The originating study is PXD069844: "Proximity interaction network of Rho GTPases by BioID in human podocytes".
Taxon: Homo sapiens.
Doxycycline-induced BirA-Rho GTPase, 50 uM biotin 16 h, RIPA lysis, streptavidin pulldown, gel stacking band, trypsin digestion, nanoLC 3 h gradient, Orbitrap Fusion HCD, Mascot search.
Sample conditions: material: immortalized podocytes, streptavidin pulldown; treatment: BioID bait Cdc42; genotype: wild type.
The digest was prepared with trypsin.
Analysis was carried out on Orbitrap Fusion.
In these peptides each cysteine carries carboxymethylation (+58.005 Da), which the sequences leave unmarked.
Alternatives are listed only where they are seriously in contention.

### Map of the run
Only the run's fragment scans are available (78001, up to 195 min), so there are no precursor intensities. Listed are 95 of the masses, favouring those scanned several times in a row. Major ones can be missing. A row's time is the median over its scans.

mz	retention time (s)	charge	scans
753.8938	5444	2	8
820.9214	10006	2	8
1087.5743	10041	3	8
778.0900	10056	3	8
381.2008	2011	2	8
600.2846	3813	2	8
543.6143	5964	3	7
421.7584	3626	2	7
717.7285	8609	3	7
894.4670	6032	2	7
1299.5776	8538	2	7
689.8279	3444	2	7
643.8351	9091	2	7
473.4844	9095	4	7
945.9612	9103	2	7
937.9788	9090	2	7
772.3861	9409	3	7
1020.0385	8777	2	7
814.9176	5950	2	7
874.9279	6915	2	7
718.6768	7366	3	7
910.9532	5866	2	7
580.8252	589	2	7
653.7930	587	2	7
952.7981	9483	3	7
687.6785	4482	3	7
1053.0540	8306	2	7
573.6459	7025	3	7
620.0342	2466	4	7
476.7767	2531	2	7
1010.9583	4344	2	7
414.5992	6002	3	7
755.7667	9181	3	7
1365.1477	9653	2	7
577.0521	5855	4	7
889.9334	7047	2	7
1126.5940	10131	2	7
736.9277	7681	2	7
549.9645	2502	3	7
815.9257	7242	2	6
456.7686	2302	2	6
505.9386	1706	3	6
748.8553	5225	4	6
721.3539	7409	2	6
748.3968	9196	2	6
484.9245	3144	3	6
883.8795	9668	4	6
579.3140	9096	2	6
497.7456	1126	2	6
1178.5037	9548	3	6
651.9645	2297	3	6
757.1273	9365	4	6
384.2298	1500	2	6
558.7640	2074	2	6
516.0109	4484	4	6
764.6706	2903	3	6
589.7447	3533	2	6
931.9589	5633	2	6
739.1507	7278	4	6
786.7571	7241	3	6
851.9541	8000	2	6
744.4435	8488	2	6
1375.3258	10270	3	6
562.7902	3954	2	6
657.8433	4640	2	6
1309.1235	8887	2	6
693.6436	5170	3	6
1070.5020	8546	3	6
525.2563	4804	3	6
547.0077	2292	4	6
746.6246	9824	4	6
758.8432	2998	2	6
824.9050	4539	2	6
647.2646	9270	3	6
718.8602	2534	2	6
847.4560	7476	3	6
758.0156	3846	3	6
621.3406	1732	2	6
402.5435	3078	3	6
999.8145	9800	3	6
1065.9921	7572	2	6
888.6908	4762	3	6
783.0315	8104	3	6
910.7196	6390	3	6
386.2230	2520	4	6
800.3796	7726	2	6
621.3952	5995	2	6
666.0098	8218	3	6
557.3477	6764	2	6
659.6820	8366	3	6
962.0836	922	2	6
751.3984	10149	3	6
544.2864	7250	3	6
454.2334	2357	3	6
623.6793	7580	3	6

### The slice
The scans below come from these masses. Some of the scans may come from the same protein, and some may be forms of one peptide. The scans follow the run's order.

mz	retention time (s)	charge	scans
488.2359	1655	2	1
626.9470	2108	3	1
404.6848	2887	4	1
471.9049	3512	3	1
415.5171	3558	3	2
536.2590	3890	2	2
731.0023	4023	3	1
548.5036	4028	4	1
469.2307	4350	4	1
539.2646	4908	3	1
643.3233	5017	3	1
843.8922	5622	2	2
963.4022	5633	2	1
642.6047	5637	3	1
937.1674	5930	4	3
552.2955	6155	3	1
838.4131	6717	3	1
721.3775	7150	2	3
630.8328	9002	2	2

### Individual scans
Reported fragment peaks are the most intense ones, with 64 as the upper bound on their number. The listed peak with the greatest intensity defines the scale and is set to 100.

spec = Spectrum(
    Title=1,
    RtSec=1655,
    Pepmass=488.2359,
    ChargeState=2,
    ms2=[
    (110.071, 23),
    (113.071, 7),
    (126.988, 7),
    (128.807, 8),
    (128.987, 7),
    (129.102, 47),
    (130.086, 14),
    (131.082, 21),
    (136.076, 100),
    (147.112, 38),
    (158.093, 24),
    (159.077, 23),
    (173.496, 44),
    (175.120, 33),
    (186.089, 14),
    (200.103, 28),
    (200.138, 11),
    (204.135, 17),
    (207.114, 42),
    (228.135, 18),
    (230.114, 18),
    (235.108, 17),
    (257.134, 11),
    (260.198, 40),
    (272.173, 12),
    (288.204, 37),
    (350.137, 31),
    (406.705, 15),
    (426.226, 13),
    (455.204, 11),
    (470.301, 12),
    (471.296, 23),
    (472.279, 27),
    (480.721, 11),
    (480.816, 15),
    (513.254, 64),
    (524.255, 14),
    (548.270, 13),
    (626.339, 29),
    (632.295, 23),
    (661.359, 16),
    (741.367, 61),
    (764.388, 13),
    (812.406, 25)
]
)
Interpreted peaks: 110.071 H immonium, 136.076 Y immonium, 158.093 y1-NH3+, 175.120 y1+, 207.114 a2+, 235.108 b2+, 257.134 y4++, 350.137 b3+, 406.705 y7++, 426.226 y3+, 513.254 y4+, 626.339 y5+, 741.367 y6+, 812.406 y7+
Suggested sequence: YADLSHNR
Match probability: 99%
Competing matches: n/a

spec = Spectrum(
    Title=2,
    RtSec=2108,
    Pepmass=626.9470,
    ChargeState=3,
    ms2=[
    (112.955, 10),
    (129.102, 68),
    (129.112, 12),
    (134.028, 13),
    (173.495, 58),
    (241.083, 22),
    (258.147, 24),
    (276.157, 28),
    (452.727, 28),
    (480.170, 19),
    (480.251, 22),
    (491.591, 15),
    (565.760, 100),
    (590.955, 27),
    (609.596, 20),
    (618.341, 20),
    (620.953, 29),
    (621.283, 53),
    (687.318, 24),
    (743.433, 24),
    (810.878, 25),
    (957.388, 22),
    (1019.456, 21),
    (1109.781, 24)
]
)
Interpreted peaks: 129.102 y1-H2O+, 241.083 b2-H2O+, 258.147 y2-H2O+, 276.157 y2+, 452.727 y7++, 620.953 precursor-H2O+++, 621.283 precursor-NH3+++, 687.318 y11-H2O++, 743.433 y6+, 810.878 y13++, 957.388 b8-H2O+
Suggested sequence: EETQEDKDCPIKEEK
Match probability: 90%
Competing matches: n/a

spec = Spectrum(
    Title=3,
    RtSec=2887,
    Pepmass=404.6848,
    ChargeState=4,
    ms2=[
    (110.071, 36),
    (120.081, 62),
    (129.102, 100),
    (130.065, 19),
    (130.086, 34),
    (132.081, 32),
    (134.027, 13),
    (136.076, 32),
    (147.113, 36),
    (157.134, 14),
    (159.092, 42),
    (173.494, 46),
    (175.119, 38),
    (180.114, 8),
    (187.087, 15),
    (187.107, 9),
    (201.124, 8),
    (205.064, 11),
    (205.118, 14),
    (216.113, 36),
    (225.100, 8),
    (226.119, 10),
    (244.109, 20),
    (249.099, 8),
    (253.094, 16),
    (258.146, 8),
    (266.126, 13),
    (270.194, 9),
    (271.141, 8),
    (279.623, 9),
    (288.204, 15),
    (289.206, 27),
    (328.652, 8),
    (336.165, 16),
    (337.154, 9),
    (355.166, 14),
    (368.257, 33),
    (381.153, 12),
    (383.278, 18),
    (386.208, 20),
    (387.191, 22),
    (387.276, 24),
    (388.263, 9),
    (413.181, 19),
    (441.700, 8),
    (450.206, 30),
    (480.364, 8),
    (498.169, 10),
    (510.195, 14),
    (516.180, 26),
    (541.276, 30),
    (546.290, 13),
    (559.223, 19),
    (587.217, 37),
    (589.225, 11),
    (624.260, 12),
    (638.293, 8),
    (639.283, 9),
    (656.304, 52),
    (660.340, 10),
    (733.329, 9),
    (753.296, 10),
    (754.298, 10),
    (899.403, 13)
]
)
Interpreted peaks: 110.071 H immonium, 129.102 y1-H2O+, 130.086 y1-NH3+, 147.113 y1+, 159.092 W immonium, 258.146 y2-H2O+, 271.141 y4++, 328.652 y5++, 355.166 b3-NH3+, 381.153 internal DHQ, 386.208 y3-H2O+, 387.191 y3-NH3+, 413.181 y6-NH3++, 450.206 y7++, 510.195 internal DHQE, 516.180 b4-NH3+, 541.276 y4+, 587.217 b5-NH3+, 638.293 y5-H2O+, 639.283 y5-NH3+, 656.304 y5+, 899.403 y7+
Suggested sequence: QDKCALGWDHQEK
Match probability: 90%
Competing matches: n/a

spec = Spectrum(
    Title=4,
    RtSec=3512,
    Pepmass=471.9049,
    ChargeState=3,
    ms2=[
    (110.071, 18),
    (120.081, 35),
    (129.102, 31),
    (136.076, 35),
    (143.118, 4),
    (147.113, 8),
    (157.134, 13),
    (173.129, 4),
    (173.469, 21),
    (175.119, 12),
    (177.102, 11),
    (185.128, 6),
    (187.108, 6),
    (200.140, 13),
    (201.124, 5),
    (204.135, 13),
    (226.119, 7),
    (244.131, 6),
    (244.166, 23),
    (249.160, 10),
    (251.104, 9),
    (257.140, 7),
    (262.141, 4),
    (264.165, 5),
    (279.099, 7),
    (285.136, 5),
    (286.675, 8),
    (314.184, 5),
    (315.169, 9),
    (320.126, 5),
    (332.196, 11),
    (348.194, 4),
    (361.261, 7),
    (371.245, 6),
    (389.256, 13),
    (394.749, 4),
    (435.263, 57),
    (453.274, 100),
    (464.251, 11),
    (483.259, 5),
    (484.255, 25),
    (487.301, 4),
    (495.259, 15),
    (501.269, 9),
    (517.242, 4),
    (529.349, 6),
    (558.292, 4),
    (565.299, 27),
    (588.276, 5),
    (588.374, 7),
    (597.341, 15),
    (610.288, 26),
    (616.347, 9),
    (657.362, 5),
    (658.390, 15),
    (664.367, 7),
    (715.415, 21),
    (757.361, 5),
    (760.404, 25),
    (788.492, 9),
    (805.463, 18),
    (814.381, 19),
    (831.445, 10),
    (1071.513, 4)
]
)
Interpreted peaks: 120.081 F immonium, 129.102 y1-H2O+, 136.076 Y immonium, 147.113 y1+, 187.108 a2+, 204.135 y2+, 314.184 y3-H2O+, 315.169 y3-NH3+, 320.126 internal GFD, 332.196 y3+, 483.259 b5-H2O+, 495.259 y4+, 501.269 b5+, 610.288 y5+, 657.362 b7+, 757.361 y6+, 814.381 y7+, 1071.513 y10+
Suggested sequence: VDKSAVGFDYQGK
Match probability: 99%
Competing matches: n/a

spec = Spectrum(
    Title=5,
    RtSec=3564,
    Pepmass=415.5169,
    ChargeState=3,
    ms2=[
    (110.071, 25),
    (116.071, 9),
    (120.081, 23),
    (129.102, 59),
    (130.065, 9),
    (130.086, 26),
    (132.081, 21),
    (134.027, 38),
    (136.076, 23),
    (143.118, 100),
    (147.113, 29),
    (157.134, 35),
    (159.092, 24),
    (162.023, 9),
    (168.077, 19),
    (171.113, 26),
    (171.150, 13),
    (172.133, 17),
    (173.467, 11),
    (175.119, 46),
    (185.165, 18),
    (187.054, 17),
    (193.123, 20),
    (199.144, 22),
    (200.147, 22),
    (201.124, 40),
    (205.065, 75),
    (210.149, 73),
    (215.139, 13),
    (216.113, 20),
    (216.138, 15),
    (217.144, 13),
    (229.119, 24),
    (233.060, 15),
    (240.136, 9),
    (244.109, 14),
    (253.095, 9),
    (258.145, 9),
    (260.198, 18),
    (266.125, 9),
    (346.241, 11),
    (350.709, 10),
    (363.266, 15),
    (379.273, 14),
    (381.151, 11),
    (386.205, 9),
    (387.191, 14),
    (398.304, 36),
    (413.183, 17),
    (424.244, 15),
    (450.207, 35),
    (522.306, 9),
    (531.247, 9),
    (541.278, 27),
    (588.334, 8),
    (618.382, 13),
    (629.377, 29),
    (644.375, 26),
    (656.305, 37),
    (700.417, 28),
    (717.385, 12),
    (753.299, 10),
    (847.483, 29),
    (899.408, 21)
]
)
Compared with scan 3, this peptide measures about 371.18 Da lighter. Shared peaks include scan 3's y1+, y4+, y5+, y7+ and y7++.
Interpreted peaks: 110.071 H immonium, 129.102 y1-H2O+, 130.086 y1-NH3+, 134.027 a1+, 147.113 y1+, 159.092 W immonium, 205.065 a2+, 233.060 b2+, 258.145 y2-H2O+, 381.151 internal DHQ, 386.205 y3-H2O+, 387.191 y3-NH3+, 413.183 y6-NH3++, 450.207 y7++, 541.278 y4+, 656.305 y5+, 899.408 y7+
Suggested sequence: CALGWDHQEK
Match probability: 99%
Competing matches: n/a

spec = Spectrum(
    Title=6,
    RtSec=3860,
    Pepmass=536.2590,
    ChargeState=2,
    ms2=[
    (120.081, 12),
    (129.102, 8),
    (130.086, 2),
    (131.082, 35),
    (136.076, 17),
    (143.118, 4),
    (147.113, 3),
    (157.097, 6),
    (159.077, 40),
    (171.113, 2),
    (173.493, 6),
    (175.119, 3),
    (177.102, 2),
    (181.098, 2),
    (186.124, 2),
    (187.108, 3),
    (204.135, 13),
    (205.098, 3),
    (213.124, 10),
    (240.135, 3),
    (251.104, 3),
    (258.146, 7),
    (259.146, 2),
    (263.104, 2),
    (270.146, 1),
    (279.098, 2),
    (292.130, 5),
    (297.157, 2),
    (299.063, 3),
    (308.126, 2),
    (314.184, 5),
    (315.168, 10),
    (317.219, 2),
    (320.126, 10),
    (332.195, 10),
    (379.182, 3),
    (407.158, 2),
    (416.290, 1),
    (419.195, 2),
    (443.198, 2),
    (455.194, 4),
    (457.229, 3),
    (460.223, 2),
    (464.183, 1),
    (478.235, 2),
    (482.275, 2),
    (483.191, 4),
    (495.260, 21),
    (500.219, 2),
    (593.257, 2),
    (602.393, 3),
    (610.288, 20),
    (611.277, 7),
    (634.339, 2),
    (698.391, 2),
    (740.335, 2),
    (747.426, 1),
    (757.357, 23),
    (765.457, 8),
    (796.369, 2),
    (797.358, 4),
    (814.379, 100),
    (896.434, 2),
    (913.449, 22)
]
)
Against scan 4, this peptide measures about 342.19 Da lighter. Recurring here: scan 4's y1+, y2+, y3+, y4+, y5+, y6+ and y7+. Moved by the same mass: that scan's b5+ to 159.077 (b2+ here), b7+ to 315.168 (b4+ here).
Interpreted peaks: 120.081 F immonium, 129.102 y1-H2O+, 130.086 y1-NH3+, 131.082 a2+, 136.076 Y immonium, 143.118 internal AV-CO, 147.113 y1+, 157.097 internal VG, 159.077 b2+, 171.113 internal AV, 177.102 internal GF-CO, 186.124 y2-H2O+, 187.108 y2-NH3+, 204.135 y2+, 205.098 internal GF, 240.135 b3-H2O+, 251.104 internal DY-CO, 258.146 b3+, 263.104 internal FD, 279.098 internal DY, 292.130 internal YQ, 297.157 b4-H2O+, 314.184 y3-H2O+, 315.168 b4+, 320.126 internal GFD, 332.195 y3+, 379.182 y6++, 407.158 internal DYQ, 419.195 internal VGFD, 457.229 y8++, 464.183 internal DYQG, 478.235 y4-NH3+, 483.191 internal GFDY, 495.260 y4+, 593.257 y5-NH3+, 610.288 y5+, 740.335 b7+, 757.357 y6+, 796.369 y7-H2O+, 797.358 y7-NH3+, 814.379 y7+, 913.449 y8+
Suggested sequence: SAVGFDYQGK
Match probability: 99%
Competing matches: n/a

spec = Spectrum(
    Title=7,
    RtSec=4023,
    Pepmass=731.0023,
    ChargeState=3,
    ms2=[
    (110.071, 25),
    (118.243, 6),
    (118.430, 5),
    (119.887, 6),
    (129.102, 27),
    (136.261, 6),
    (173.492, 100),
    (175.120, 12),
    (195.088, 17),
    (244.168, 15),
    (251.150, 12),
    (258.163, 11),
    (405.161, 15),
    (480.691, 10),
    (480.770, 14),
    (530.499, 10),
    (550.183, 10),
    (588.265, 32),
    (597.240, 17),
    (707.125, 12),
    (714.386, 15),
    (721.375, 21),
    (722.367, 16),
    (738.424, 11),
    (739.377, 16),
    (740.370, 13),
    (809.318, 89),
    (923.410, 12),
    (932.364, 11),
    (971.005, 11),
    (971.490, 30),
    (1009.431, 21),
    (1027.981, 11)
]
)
Interpreted peaks: 110.071 H immonium, 175.120 y1+, 195.088 b2+, 405.161 y7++, 597.240 y5+, 721.375 b8-H2O+, 739.377 b8+, 740.370 b15++, 809.318 y7+, 1009.431 y9+
Suggested sequence: HGSLGSSIKDEASLPDCSSSR
Match probability: 90%
Competing matches: n/a

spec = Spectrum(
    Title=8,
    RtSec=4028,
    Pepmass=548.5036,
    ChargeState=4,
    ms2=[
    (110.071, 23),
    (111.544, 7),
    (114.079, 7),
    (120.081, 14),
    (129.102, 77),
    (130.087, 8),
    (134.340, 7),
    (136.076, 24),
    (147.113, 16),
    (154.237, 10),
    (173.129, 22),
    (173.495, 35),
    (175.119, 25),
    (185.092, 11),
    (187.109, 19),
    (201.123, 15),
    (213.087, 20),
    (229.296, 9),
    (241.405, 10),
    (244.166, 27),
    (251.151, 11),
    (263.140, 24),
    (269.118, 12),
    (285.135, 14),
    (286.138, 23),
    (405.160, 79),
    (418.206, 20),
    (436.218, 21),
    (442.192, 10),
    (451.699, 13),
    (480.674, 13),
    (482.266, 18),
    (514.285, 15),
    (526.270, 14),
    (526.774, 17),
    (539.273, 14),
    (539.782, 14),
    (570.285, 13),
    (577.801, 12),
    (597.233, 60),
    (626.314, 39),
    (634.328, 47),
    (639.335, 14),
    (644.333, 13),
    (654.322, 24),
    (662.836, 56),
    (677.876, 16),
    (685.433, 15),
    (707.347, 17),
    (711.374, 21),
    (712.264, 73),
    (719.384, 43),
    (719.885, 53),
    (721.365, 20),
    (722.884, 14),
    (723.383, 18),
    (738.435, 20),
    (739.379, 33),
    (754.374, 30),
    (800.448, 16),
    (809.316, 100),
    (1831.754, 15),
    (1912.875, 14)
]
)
The same neutral mass as scan 7, in a different charge state and at about the same time. The peaks in common include scan 7's b8+, y1+, y5+, y7+ and y7++.
Interpreted peaks: 110.071 H immonium, 175.119 y1+, 405.160 y7++, 418.206 y4-H2O+, 436.218 y4+, 597.233 y5+, 626.314 b13-H2O++, 712.264 y6+, 721.365 b8-H2O+, 739.379 b8+, 809.316 y7+
Suggested sequence: HGSLGSSIKDEASLPDCSSSR
Match probability: 90%
Competing matches: n/a

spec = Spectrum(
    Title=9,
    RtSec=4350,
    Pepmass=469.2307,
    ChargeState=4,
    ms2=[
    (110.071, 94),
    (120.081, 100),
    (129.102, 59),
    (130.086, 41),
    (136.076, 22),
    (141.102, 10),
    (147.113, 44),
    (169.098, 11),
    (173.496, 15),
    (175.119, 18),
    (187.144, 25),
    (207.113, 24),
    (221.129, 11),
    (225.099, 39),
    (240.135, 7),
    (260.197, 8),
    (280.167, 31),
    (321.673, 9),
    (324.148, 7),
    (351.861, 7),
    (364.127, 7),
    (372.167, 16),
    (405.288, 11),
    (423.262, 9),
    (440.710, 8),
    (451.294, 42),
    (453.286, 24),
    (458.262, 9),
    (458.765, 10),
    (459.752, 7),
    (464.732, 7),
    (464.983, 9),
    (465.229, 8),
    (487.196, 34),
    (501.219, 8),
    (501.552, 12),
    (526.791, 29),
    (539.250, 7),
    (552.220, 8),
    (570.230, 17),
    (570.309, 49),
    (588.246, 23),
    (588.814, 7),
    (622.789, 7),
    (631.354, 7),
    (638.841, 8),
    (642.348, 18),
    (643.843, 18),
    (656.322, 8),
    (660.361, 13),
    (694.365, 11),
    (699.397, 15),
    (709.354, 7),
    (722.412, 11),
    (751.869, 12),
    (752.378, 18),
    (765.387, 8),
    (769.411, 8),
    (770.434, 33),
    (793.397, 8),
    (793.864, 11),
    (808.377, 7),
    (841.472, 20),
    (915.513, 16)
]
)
Interpreted peaks: 110.071 H immonium, 120.081 F immonium, 129.102 y1-H2O+, 130.086 y1-NH3+, 147.113 y1+, 187.144 y3++, 225.099 b2+, 260.197 y2+, 372.167 b3+, 458.262 y7++, 458.765 y7++ 13C, 464.732 precursor-H2O++++, 464.983 precursor-NH3++++, 487.196 b4+, 501.219 b12+++, 501.552 b12+++ 13C, 526.791 y8++, 570.230 b5-H2O+, 570.309 y9++, 588.246 b5+, 631.354 y5+, 643.843 y10++, 694.365 y11++, 751.869 y12++, 770.434 y6-NH3+, 915.513 y7+
Suggested sequence: HSFDTFSHQRPCLLK
Match probability: 99%
Competing matches: n/a

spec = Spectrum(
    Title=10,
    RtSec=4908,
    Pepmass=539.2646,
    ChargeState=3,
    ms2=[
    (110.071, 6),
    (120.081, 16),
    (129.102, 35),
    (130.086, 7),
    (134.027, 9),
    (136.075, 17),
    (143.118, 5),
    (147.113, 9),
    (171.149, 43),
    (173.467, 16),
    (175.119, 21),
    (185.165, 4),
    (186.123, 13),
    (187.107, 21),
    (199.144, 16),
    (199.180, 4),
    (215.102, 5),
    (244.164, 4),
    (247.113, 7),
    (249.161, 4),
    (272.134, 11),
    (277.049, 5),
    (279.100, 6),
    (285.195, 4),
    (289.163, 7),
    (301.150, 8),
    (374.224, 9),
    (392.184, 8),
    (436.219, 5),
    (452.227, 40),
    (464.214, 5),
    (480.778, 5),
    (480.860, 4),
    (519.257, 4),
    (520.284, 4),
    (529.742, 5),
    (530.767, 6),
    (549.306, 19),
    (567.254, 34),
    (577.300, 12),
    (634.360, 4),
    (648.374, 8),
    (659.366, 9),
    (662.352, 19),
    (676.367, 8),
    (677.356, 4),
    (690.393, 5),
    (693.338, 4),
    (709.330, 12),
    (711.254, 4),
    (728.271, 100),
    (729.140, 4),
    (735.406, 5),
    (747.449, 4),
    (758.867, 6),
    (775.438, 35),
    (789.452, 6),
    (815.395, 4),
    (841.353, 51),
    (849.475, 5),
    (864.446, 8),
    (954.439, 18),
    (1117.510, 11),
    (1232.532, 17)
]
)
Interpreted peaks: 136.075 Y immonium, 171.149 a2+, 175.119 y1+, 186.123 internal GK, 199.144 b2+, 272.134 y2-NH3+, 277.049 internal CD, 279.100 internal DY, 285.195 internal VGK, 289.163 y2+, 301.150 internal GKD, 392.184 internal DYL, 452.227 y3+, 464.214 internal GKDY, 567.254 y4+, 634.360 a6+, 662.352 b6+, 709.330 y11++, 728.271 y5+, 758.867 y12++, 775.438 b7+, 841.353 y6+, 954.439 y7+, 1117.510 y8+, 1232.532 y9+
Suggested sequence: VVGKDYLLCDYNR
Match probability: 99%
Competing matches: n/a

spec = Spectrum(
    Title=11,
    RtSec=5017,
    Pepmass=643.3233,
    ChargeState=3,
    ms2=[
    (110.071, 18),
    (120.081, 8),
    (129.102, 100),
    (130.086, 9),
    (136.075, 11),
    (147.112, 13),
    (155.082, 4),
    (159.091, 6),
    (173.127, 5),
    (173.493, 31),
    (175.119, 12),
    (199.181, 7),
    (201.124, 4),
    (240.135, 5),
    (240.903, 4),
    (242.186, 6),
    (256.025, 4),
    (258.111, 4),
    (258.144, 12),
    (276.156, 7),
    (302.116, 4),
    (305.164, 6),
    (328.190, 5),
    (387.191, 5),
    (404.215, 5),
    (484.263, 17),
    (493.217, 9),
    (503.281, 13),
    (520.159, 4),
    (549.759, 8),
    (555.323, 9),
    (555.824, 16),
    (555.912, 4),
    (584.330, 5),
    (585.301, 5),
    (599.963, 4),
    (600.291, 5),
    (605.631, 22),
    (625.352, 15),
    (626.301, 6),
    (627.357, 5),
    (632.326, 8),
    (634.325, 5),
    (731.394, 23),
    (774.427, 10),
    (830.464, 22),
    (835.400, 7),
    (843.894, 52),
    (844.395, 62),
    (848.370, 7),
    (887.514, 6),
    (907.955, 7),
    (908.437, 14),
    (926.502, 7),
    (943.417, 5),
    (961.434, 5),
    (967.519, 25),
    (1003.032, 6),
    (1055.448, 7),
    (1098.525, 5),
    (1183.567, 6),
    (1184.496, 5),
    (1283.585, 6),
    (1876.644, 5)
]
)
Interpreted peaks: 110.071 H immonium, 129.102 y1-H2O+, 130.086 y1-NH3+, 147.112 y1+, 159.091 W immonium, 242.186 b2+, 258.144 y2-H2O+, 276.156 y2+, 328.190 internal VVE, 387.191 y3-NH3+, 404.215 y3+, 484.263 y8++, 503.281 y4+, 549.759 b9++, 584.330 y10++, 605.631 y15+++, 632.326 y5+, 731.394 y6+, 830.464 y7+, 843.894 y14++, 844.395 y14++ 13C, 848.370 b7+, 907.955 y15++, 943.417 b8-H2O+, 961.434 b8+, 967.519 y8+, 1098.525 b9+
Suggested sequence: IKGCWDSIHVVEVQEK
Match probability: 99%
Competing matches: n/a

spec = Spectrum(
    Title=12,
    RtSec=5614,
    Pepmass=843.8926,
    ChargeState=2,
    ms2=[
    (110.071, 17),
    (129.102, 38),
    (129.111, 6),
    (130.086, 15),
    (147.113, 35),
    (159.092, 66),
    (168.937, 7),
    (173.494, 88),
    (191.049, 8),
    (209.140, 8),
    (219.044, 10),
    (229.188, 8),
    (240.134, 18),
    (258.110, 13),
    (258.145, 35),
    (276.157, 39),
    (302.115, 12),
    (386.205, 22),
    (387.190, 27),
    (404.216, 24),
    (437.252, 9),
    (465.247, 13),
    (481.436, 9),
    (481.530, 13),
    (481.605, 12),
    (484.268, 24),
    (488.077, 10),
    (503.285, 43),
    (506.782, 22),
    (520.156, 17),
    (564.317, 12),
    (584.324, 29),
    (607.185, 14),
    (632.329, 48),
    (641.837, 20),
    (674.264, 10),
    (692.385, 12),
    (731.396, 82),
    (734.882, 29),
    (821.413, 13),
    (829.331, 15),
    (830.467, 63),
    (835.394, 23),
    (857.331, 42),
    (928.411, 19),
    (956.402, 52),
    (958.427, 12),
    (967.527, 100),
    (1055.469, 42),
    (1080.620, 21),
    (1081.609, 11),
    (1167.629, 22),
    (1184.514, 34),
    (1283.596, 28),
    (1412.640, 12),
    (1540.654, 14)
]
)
Against scan 11, the neutral mass is about 241.18 Da lighter. Recurring here: that scan's y3+, y4+, y5+, y6+, y7+, y8+, y8++ and y10++. Shifted by that mass: scan 11's b7+ to 607.185 (b5+ here), b9+ to 857.331 (b7+ here).
Interpreted peaks: 110.071 H immonium, 129.102 y1-H2O+, 130.086 y1-NH3+, 147.113 y1+, 159.092 W immonium, 191.049 a2+, 219.044 b2+, 258.110 internal QE, 258.145 y2-H2O+, 276.157 y2+, 302.115 internal WD, 386.205 y3-H2O+, 387.190 y3-NH3+, 404.216 y3+, 437.252 internal SIHV, 465.247 internal HVVE, 484.268 y8++, 503.285 y4+, 520.156 b4+, 584.324 y10++, 607.185 b5+, 632.329 y5+, 641.837 y11++, 731.396 y6+, 734.882 y12++, 829.331 a7+, 830.467 y7+, 835.394 precursor-NH3++, 857.331 b7+, 956.402 b8+, 967.527 y8+, 1055.469 b9+, 1080.620 y9+, 1167.629 y10+, 1184.514 b10+, 1283.596 b11+
Suggested sequence: GCWDSIHVVEVQEK
Match probability: 99%
Competing matches: n/a

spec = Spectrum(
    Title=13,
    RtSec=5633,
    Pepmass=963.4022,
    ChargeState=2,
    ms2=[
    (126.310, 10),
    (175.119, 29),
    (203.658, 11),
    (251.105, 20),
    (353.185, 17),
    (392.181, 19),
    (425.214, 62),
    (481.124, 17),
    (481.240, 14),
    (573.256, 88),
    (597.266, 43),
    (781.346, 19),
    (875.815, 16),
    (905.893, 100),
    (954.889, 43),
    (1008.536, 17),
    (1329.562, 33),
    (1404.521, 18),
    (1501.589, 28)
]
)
Interpreted peaks: 175.119 y1+, 251.105 a2+, 392.181 b3+, 425.214 y3+, 573.256 y9++, 597.266 y5+, 905.893 y14++, 954.889 precursor-NH3++, 1329.562 b10+, 1404.521 y11-NH3+, 1501.589 b12+
Suggested sequence: DYLLCDYNRDGDSYR
Match probability: 90%
Competing matches: n/a

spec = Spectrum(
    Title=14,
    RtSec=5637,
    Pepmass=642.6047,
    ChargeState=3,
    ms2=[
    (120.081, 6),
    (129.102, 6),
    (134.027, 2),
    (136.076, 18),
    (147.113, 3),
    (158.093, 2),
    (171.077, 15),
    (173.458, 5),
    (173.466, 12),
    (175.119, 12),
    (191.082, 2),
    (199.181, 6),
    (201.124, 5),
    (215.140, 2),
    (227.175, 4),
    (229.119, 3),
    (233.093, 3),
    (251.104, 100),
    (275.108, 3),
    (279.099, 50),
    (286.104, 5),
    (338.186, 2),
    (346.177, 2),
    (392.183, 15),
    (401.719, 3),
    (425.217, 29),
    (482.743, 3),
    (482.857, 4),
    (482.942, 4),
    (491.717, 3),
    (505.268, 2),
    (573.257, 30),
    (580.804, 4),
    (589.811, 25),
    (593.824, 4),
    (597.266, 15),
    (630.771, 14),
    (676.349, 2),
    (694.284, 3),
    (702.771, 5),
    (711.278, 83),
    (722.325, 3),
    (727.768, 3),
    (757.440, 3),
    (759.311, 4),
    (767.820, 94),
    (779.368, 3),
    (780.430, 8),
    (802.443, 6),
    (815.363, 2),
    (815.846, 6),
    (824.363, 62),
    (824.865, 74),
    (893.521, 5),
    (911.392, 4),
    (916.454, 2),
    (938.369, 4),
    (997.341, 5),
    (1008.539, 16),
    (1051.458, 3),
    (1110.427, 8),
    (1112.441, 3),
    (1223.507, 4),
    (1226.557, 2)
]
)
Same neutral mass as scan 13, in a different charge state and at about the same time. Shared peaks include that scan's b3+, y1+, y3+, y5+ and y9++.
Interpreted peaks: 136.076 Y immonium, 158.093 y1-NH3+, 175.119 y1+, 199.181 internal LL-CO, 227.175 internal LL, 251.104 a2+, 275.108 internal LC, 279.099 b2+, 338.186 y2+, 392.183 b3+, 425.217 y3+, 505.268 b4+, 573.257 y9++, 597.266 y5+, 630.771 y10++, 694.284 y6-H2O+, 702.771 y11-NH3++, 711.278 y11++, 759.311 y12-NH3++, 767.820 y12++, 815.363 y13-H2O++, 815.846 y13-NH3++, 824.363 y13++, 824.865 y13++ 13C
Suggested sequence: DYLLCDYNRDGDSYR
Match probability: 99%
Competing matches: n/a

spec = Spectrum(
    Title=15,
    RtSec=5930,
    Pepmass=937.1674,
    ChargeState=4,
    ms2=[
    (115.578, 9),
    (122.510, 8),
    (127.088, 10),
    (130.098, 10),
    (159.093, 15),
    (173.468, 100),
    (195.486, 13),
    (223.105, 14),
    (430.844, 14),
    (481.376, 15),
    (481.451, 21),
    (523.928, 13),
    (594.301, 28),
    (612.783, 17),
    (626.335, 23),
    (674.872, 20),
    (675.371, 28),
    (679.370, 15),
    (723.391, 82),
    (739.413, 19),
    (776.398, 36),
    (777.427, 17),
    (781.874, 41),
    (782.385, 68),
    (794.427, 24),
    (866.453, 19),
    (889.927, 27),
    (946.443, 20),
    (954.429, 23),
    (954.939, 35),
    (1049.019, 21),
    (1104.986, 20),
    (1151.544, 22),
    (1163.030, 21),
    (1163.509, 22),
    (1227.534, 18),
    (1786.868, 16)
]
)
Interpreted peaks: 159.093 W immonium, 594.301 b7+, 776.398 y6+, 781.874 y13++, 794.427 b9+, 889.927 y15++, 954.429 y16++, 954.939 y16++ 13C, 1104.986 y18++
Suggested sequence: ASAGHAVSIAQDDAGADDWETDPDFVNDVSEKEQR
Match probability: 60%
Competing matches: n/a

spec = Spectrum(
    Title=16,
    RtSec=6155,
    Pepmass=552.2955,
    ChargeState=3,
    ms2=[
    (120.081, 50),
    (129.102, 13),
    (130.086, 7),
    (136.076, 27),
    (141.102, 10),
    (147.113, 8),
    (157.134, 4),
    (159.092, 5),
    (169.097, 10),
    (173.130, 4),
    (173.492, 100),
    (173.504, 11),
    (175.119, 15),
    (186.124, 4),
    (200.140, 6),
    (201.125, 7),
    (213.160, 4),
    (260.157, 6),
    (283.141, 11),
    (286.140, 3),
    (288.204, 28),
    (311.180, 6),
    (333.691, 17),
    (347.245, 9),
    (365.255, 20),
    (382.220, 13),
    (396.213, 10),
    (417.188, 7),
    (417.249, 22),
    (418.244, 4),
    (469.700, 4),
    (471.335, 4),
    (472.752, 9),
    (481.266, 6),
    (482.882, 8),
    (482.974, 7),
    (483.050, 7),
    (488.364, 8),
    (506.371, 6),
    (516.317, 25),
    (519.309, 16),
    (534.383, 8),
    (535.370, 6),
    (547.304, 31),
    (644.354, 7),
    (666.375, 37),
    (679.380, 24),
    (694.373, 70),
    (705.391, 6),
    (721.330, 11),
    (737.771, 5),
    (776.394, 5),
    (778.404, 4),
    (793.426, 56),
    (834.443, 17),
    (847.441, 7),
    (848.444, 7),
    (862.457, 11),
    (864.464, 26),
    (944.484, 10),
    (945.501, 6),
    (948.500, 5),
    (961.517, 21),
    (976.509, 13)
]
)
Interpreted peaks: 120.081 F immonium, 136.076 Y immonium, 141.102 internal PA-CO, 169.097 internal PA, 175.119 y1+, 283.141 internal PAN, 288.204 y2+, 396.213 b7++, 417.188 b4-NH3+, 417.249 y3+, 472.752 y8-NH3++, 481.266 y8++, 516.317 y4+, 519.309 a5+, 547.304 b5+, 666.375 a6+, 679.380 y5+, 694.373 b6+, 776.394 y6-NH3+, 793.426 y6+, 847.441 y7-NH3+, 848.444 y7-NH3+ 13C, 862.457 b8+, 864.464 y7+, 944.484 y8-NH3+, 961.517 y8+, 976.509 b9+
Suggested sequence: GRYGLFPANYVELR
Match probability: 99%
Competing matches: n/a

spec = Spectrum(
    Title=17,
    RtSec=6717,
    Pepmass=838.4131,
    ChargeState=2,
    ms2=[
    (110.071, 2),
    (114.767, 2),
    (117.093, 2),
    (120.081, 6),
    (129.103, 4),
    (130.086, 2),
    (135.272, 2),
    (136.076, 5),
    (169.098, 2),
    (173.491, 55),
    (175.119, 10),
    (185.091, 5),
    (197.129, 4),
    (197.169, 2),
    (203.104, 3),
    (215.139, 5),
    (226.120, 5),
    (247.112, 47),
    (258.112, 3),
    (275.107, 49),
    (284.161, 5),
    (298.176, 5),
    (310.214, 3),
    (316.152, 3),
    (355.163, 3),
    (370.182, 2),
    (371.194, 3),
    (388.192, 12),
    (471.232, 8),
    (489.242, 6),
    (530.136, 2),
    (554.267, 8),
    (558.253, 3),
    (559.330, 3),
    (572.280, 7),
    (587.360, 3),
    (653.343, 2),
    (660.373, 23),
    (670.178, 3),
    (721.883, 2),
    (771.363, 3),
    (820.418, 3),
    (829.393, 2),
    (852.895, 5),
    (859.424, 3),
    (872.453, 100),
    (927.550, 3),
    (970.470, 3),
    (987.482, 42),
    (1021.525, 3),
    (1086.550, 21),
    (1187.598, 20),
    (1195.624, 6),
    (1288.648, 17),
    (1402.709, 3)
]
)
Interpreted peaks: 175.119 y1+, 185.091 internal TT-H2O, 197.129 internal LT-H2O, 203.104 internal TT, 215.139 internal LT, 247.112 a2+, 275.107 b2+, 316.152 internal TVD, 370.182 b3-H2O+, 388.192 b3+, 471.232 b4-H2O+, 489.242 b4+, 572.280 b5-H2O+, 660.373 y6+, 872.453 y8+, 987.482 y9+, 1086.550 y10+, 1187.598 y11+, 1288.648 y12+
Suggested sequence: CILTTVDPDTGVIDR
Match probability: 99%
Competing matches: n/a

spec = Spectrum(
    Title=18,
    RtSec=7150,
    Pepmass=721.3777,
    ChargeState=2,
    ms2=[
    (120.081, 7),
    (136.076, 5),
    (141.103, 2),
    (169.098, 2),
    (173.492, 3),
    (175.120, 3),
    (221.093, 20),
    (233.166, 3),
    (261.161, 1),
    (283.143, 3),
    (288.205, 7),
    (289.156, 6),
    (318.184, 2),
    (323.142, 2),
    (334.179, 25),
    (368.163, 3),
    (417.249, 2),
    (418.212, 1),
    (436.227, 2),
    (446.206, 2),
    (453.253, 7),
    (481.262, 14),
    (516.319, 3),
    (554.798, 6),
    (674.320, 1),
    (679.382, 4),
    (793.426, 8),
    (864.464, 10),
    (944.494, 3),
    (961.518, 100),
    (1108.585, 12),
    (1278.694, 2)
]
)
Relative to scan 16, this peptide measures about 213.12 Da lighter. Shared peaks include scan 16's y2+, y3+, y4+, y5+, y6+, y7+, y8+ and y8++. Shifted by that mass: scan 16's b5+ to 334.179 (b3+ here).
Interpreted peaks: 120.081 F immonium, 136.076 Y immonium, 141.103 internal PA-CO, 169.098 internal PA, 175.120 y1+, 221.093 b2+, 233.166 internal LF-CO, 261.161 internal LF, 283.143 internal PAN, 288.205 y2+, 318.184 internal GLF, 334.179 b3+, 417.249 y3+, 446.206 internal PANY, 481.262 y8++, 516.319 y4+, 554.798 y9++, 674.320 internal PANYVE, 679.382 y5+, 793.426 y6+, 864.464 y7+, 944.494 y8-NH3+, 961.518 y8+, 1108.585 y9+, 1278.694 y11+
Suggested sequence: YGLFPANYVELR
Match probability: 99%
Competing matches: n/a

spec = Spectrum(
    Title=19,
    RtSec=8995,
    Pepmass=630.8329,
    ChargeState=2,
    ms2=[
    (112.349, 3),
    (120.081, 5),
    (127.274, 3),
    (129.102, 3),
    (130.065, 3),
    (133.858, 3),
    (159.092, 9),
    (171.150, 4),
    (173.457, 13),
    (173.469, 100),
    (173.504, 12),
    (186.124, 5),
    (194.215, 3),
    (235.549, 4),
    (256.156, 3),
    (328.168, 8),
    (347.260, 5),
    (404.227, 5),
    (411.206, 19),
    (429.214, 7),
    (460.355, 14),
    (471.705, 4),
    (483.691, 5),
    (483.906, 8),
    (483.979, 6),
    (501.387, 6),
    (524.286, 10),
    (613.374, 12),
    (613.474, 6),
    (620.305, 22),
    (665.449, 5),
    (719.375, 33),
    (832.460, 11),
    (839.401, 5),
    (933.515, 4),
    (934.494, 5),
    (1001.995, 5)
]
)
Interpreted peaks: 129.102 y1-H2O+, 159.092 W immonium, 328.168 b5+, 524.286 b7-H2O+, 719.375 y6+, 933.515 y8+
Suggested sequence: AGAAGLTAEVSWK
Match probability: 55%
Competing matches: n/a

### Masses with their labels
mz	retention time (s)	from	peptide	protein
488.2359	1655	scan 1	YADLSHNR	RARS1
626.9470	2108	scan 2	EETQEDKDCPIKEEK	PTPN1
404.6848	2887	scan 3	QDKCALGWDHQEK	CTTN
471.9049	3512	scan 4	VDKSAVGFDYQGK	CTTN
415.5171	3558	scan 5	CALGWDHQEK	CTTN
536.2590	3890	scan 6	SAVGFDYQGK	CTTN
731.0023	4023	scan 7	HGSLGSSIKDEASLPDCSSSR	MRTFB
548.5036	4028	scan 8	HGSLGSSIKDEASLPDCSSSR	MRTFB
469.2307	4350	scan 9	HSFDTFSHQRPCLLK	ALDH3A2
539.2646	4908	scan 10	VVGKDYLLCDYNR	CAPZB
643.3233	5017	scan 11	IKGCWDSIHVVEVQEK	CAPZB
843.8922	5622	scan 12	GCWDSIHVVEVQEK	CAPZB
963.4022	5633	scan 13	DYLLCDYNRDGDSYR	CAPZB
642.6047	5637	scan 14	DYLLCDYNRDGDSYR	CAPZB
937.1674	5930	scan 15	ASAGHAVSIAQDDAGADDWETDPDFVNDVSEKEQR (uncertain)	CTTN, if the peptide is right
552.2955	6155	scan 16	GRYGLFPANYVELR	CTTN
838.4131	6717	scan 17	CILTTVDPDTGVIDR	MTARC2
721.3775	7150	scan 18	YGLFPANYVELR	CTTN
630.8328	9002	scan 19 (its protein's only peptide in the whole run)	AGAAGLTAEVSWK (uncertain)	PHKB, if the peptide is right (rests on one peptide)

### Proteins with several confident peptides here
- Scans 3, 4, 5, 6, 16 and 18: 6 peptides of Src substrate cortactin (CTTN, Q14247). These scans cover residues 169-181, 243-255 and 536-549 of its 550 residues. Scan 15 may belong here too.
- Scans 10, 11, 12, 13 and 14: 4 peptides of F-actin-capping protein subunit beta (CAPZB, P47756). These scans cover residues 54-72 and 144-159 of its 272 residues.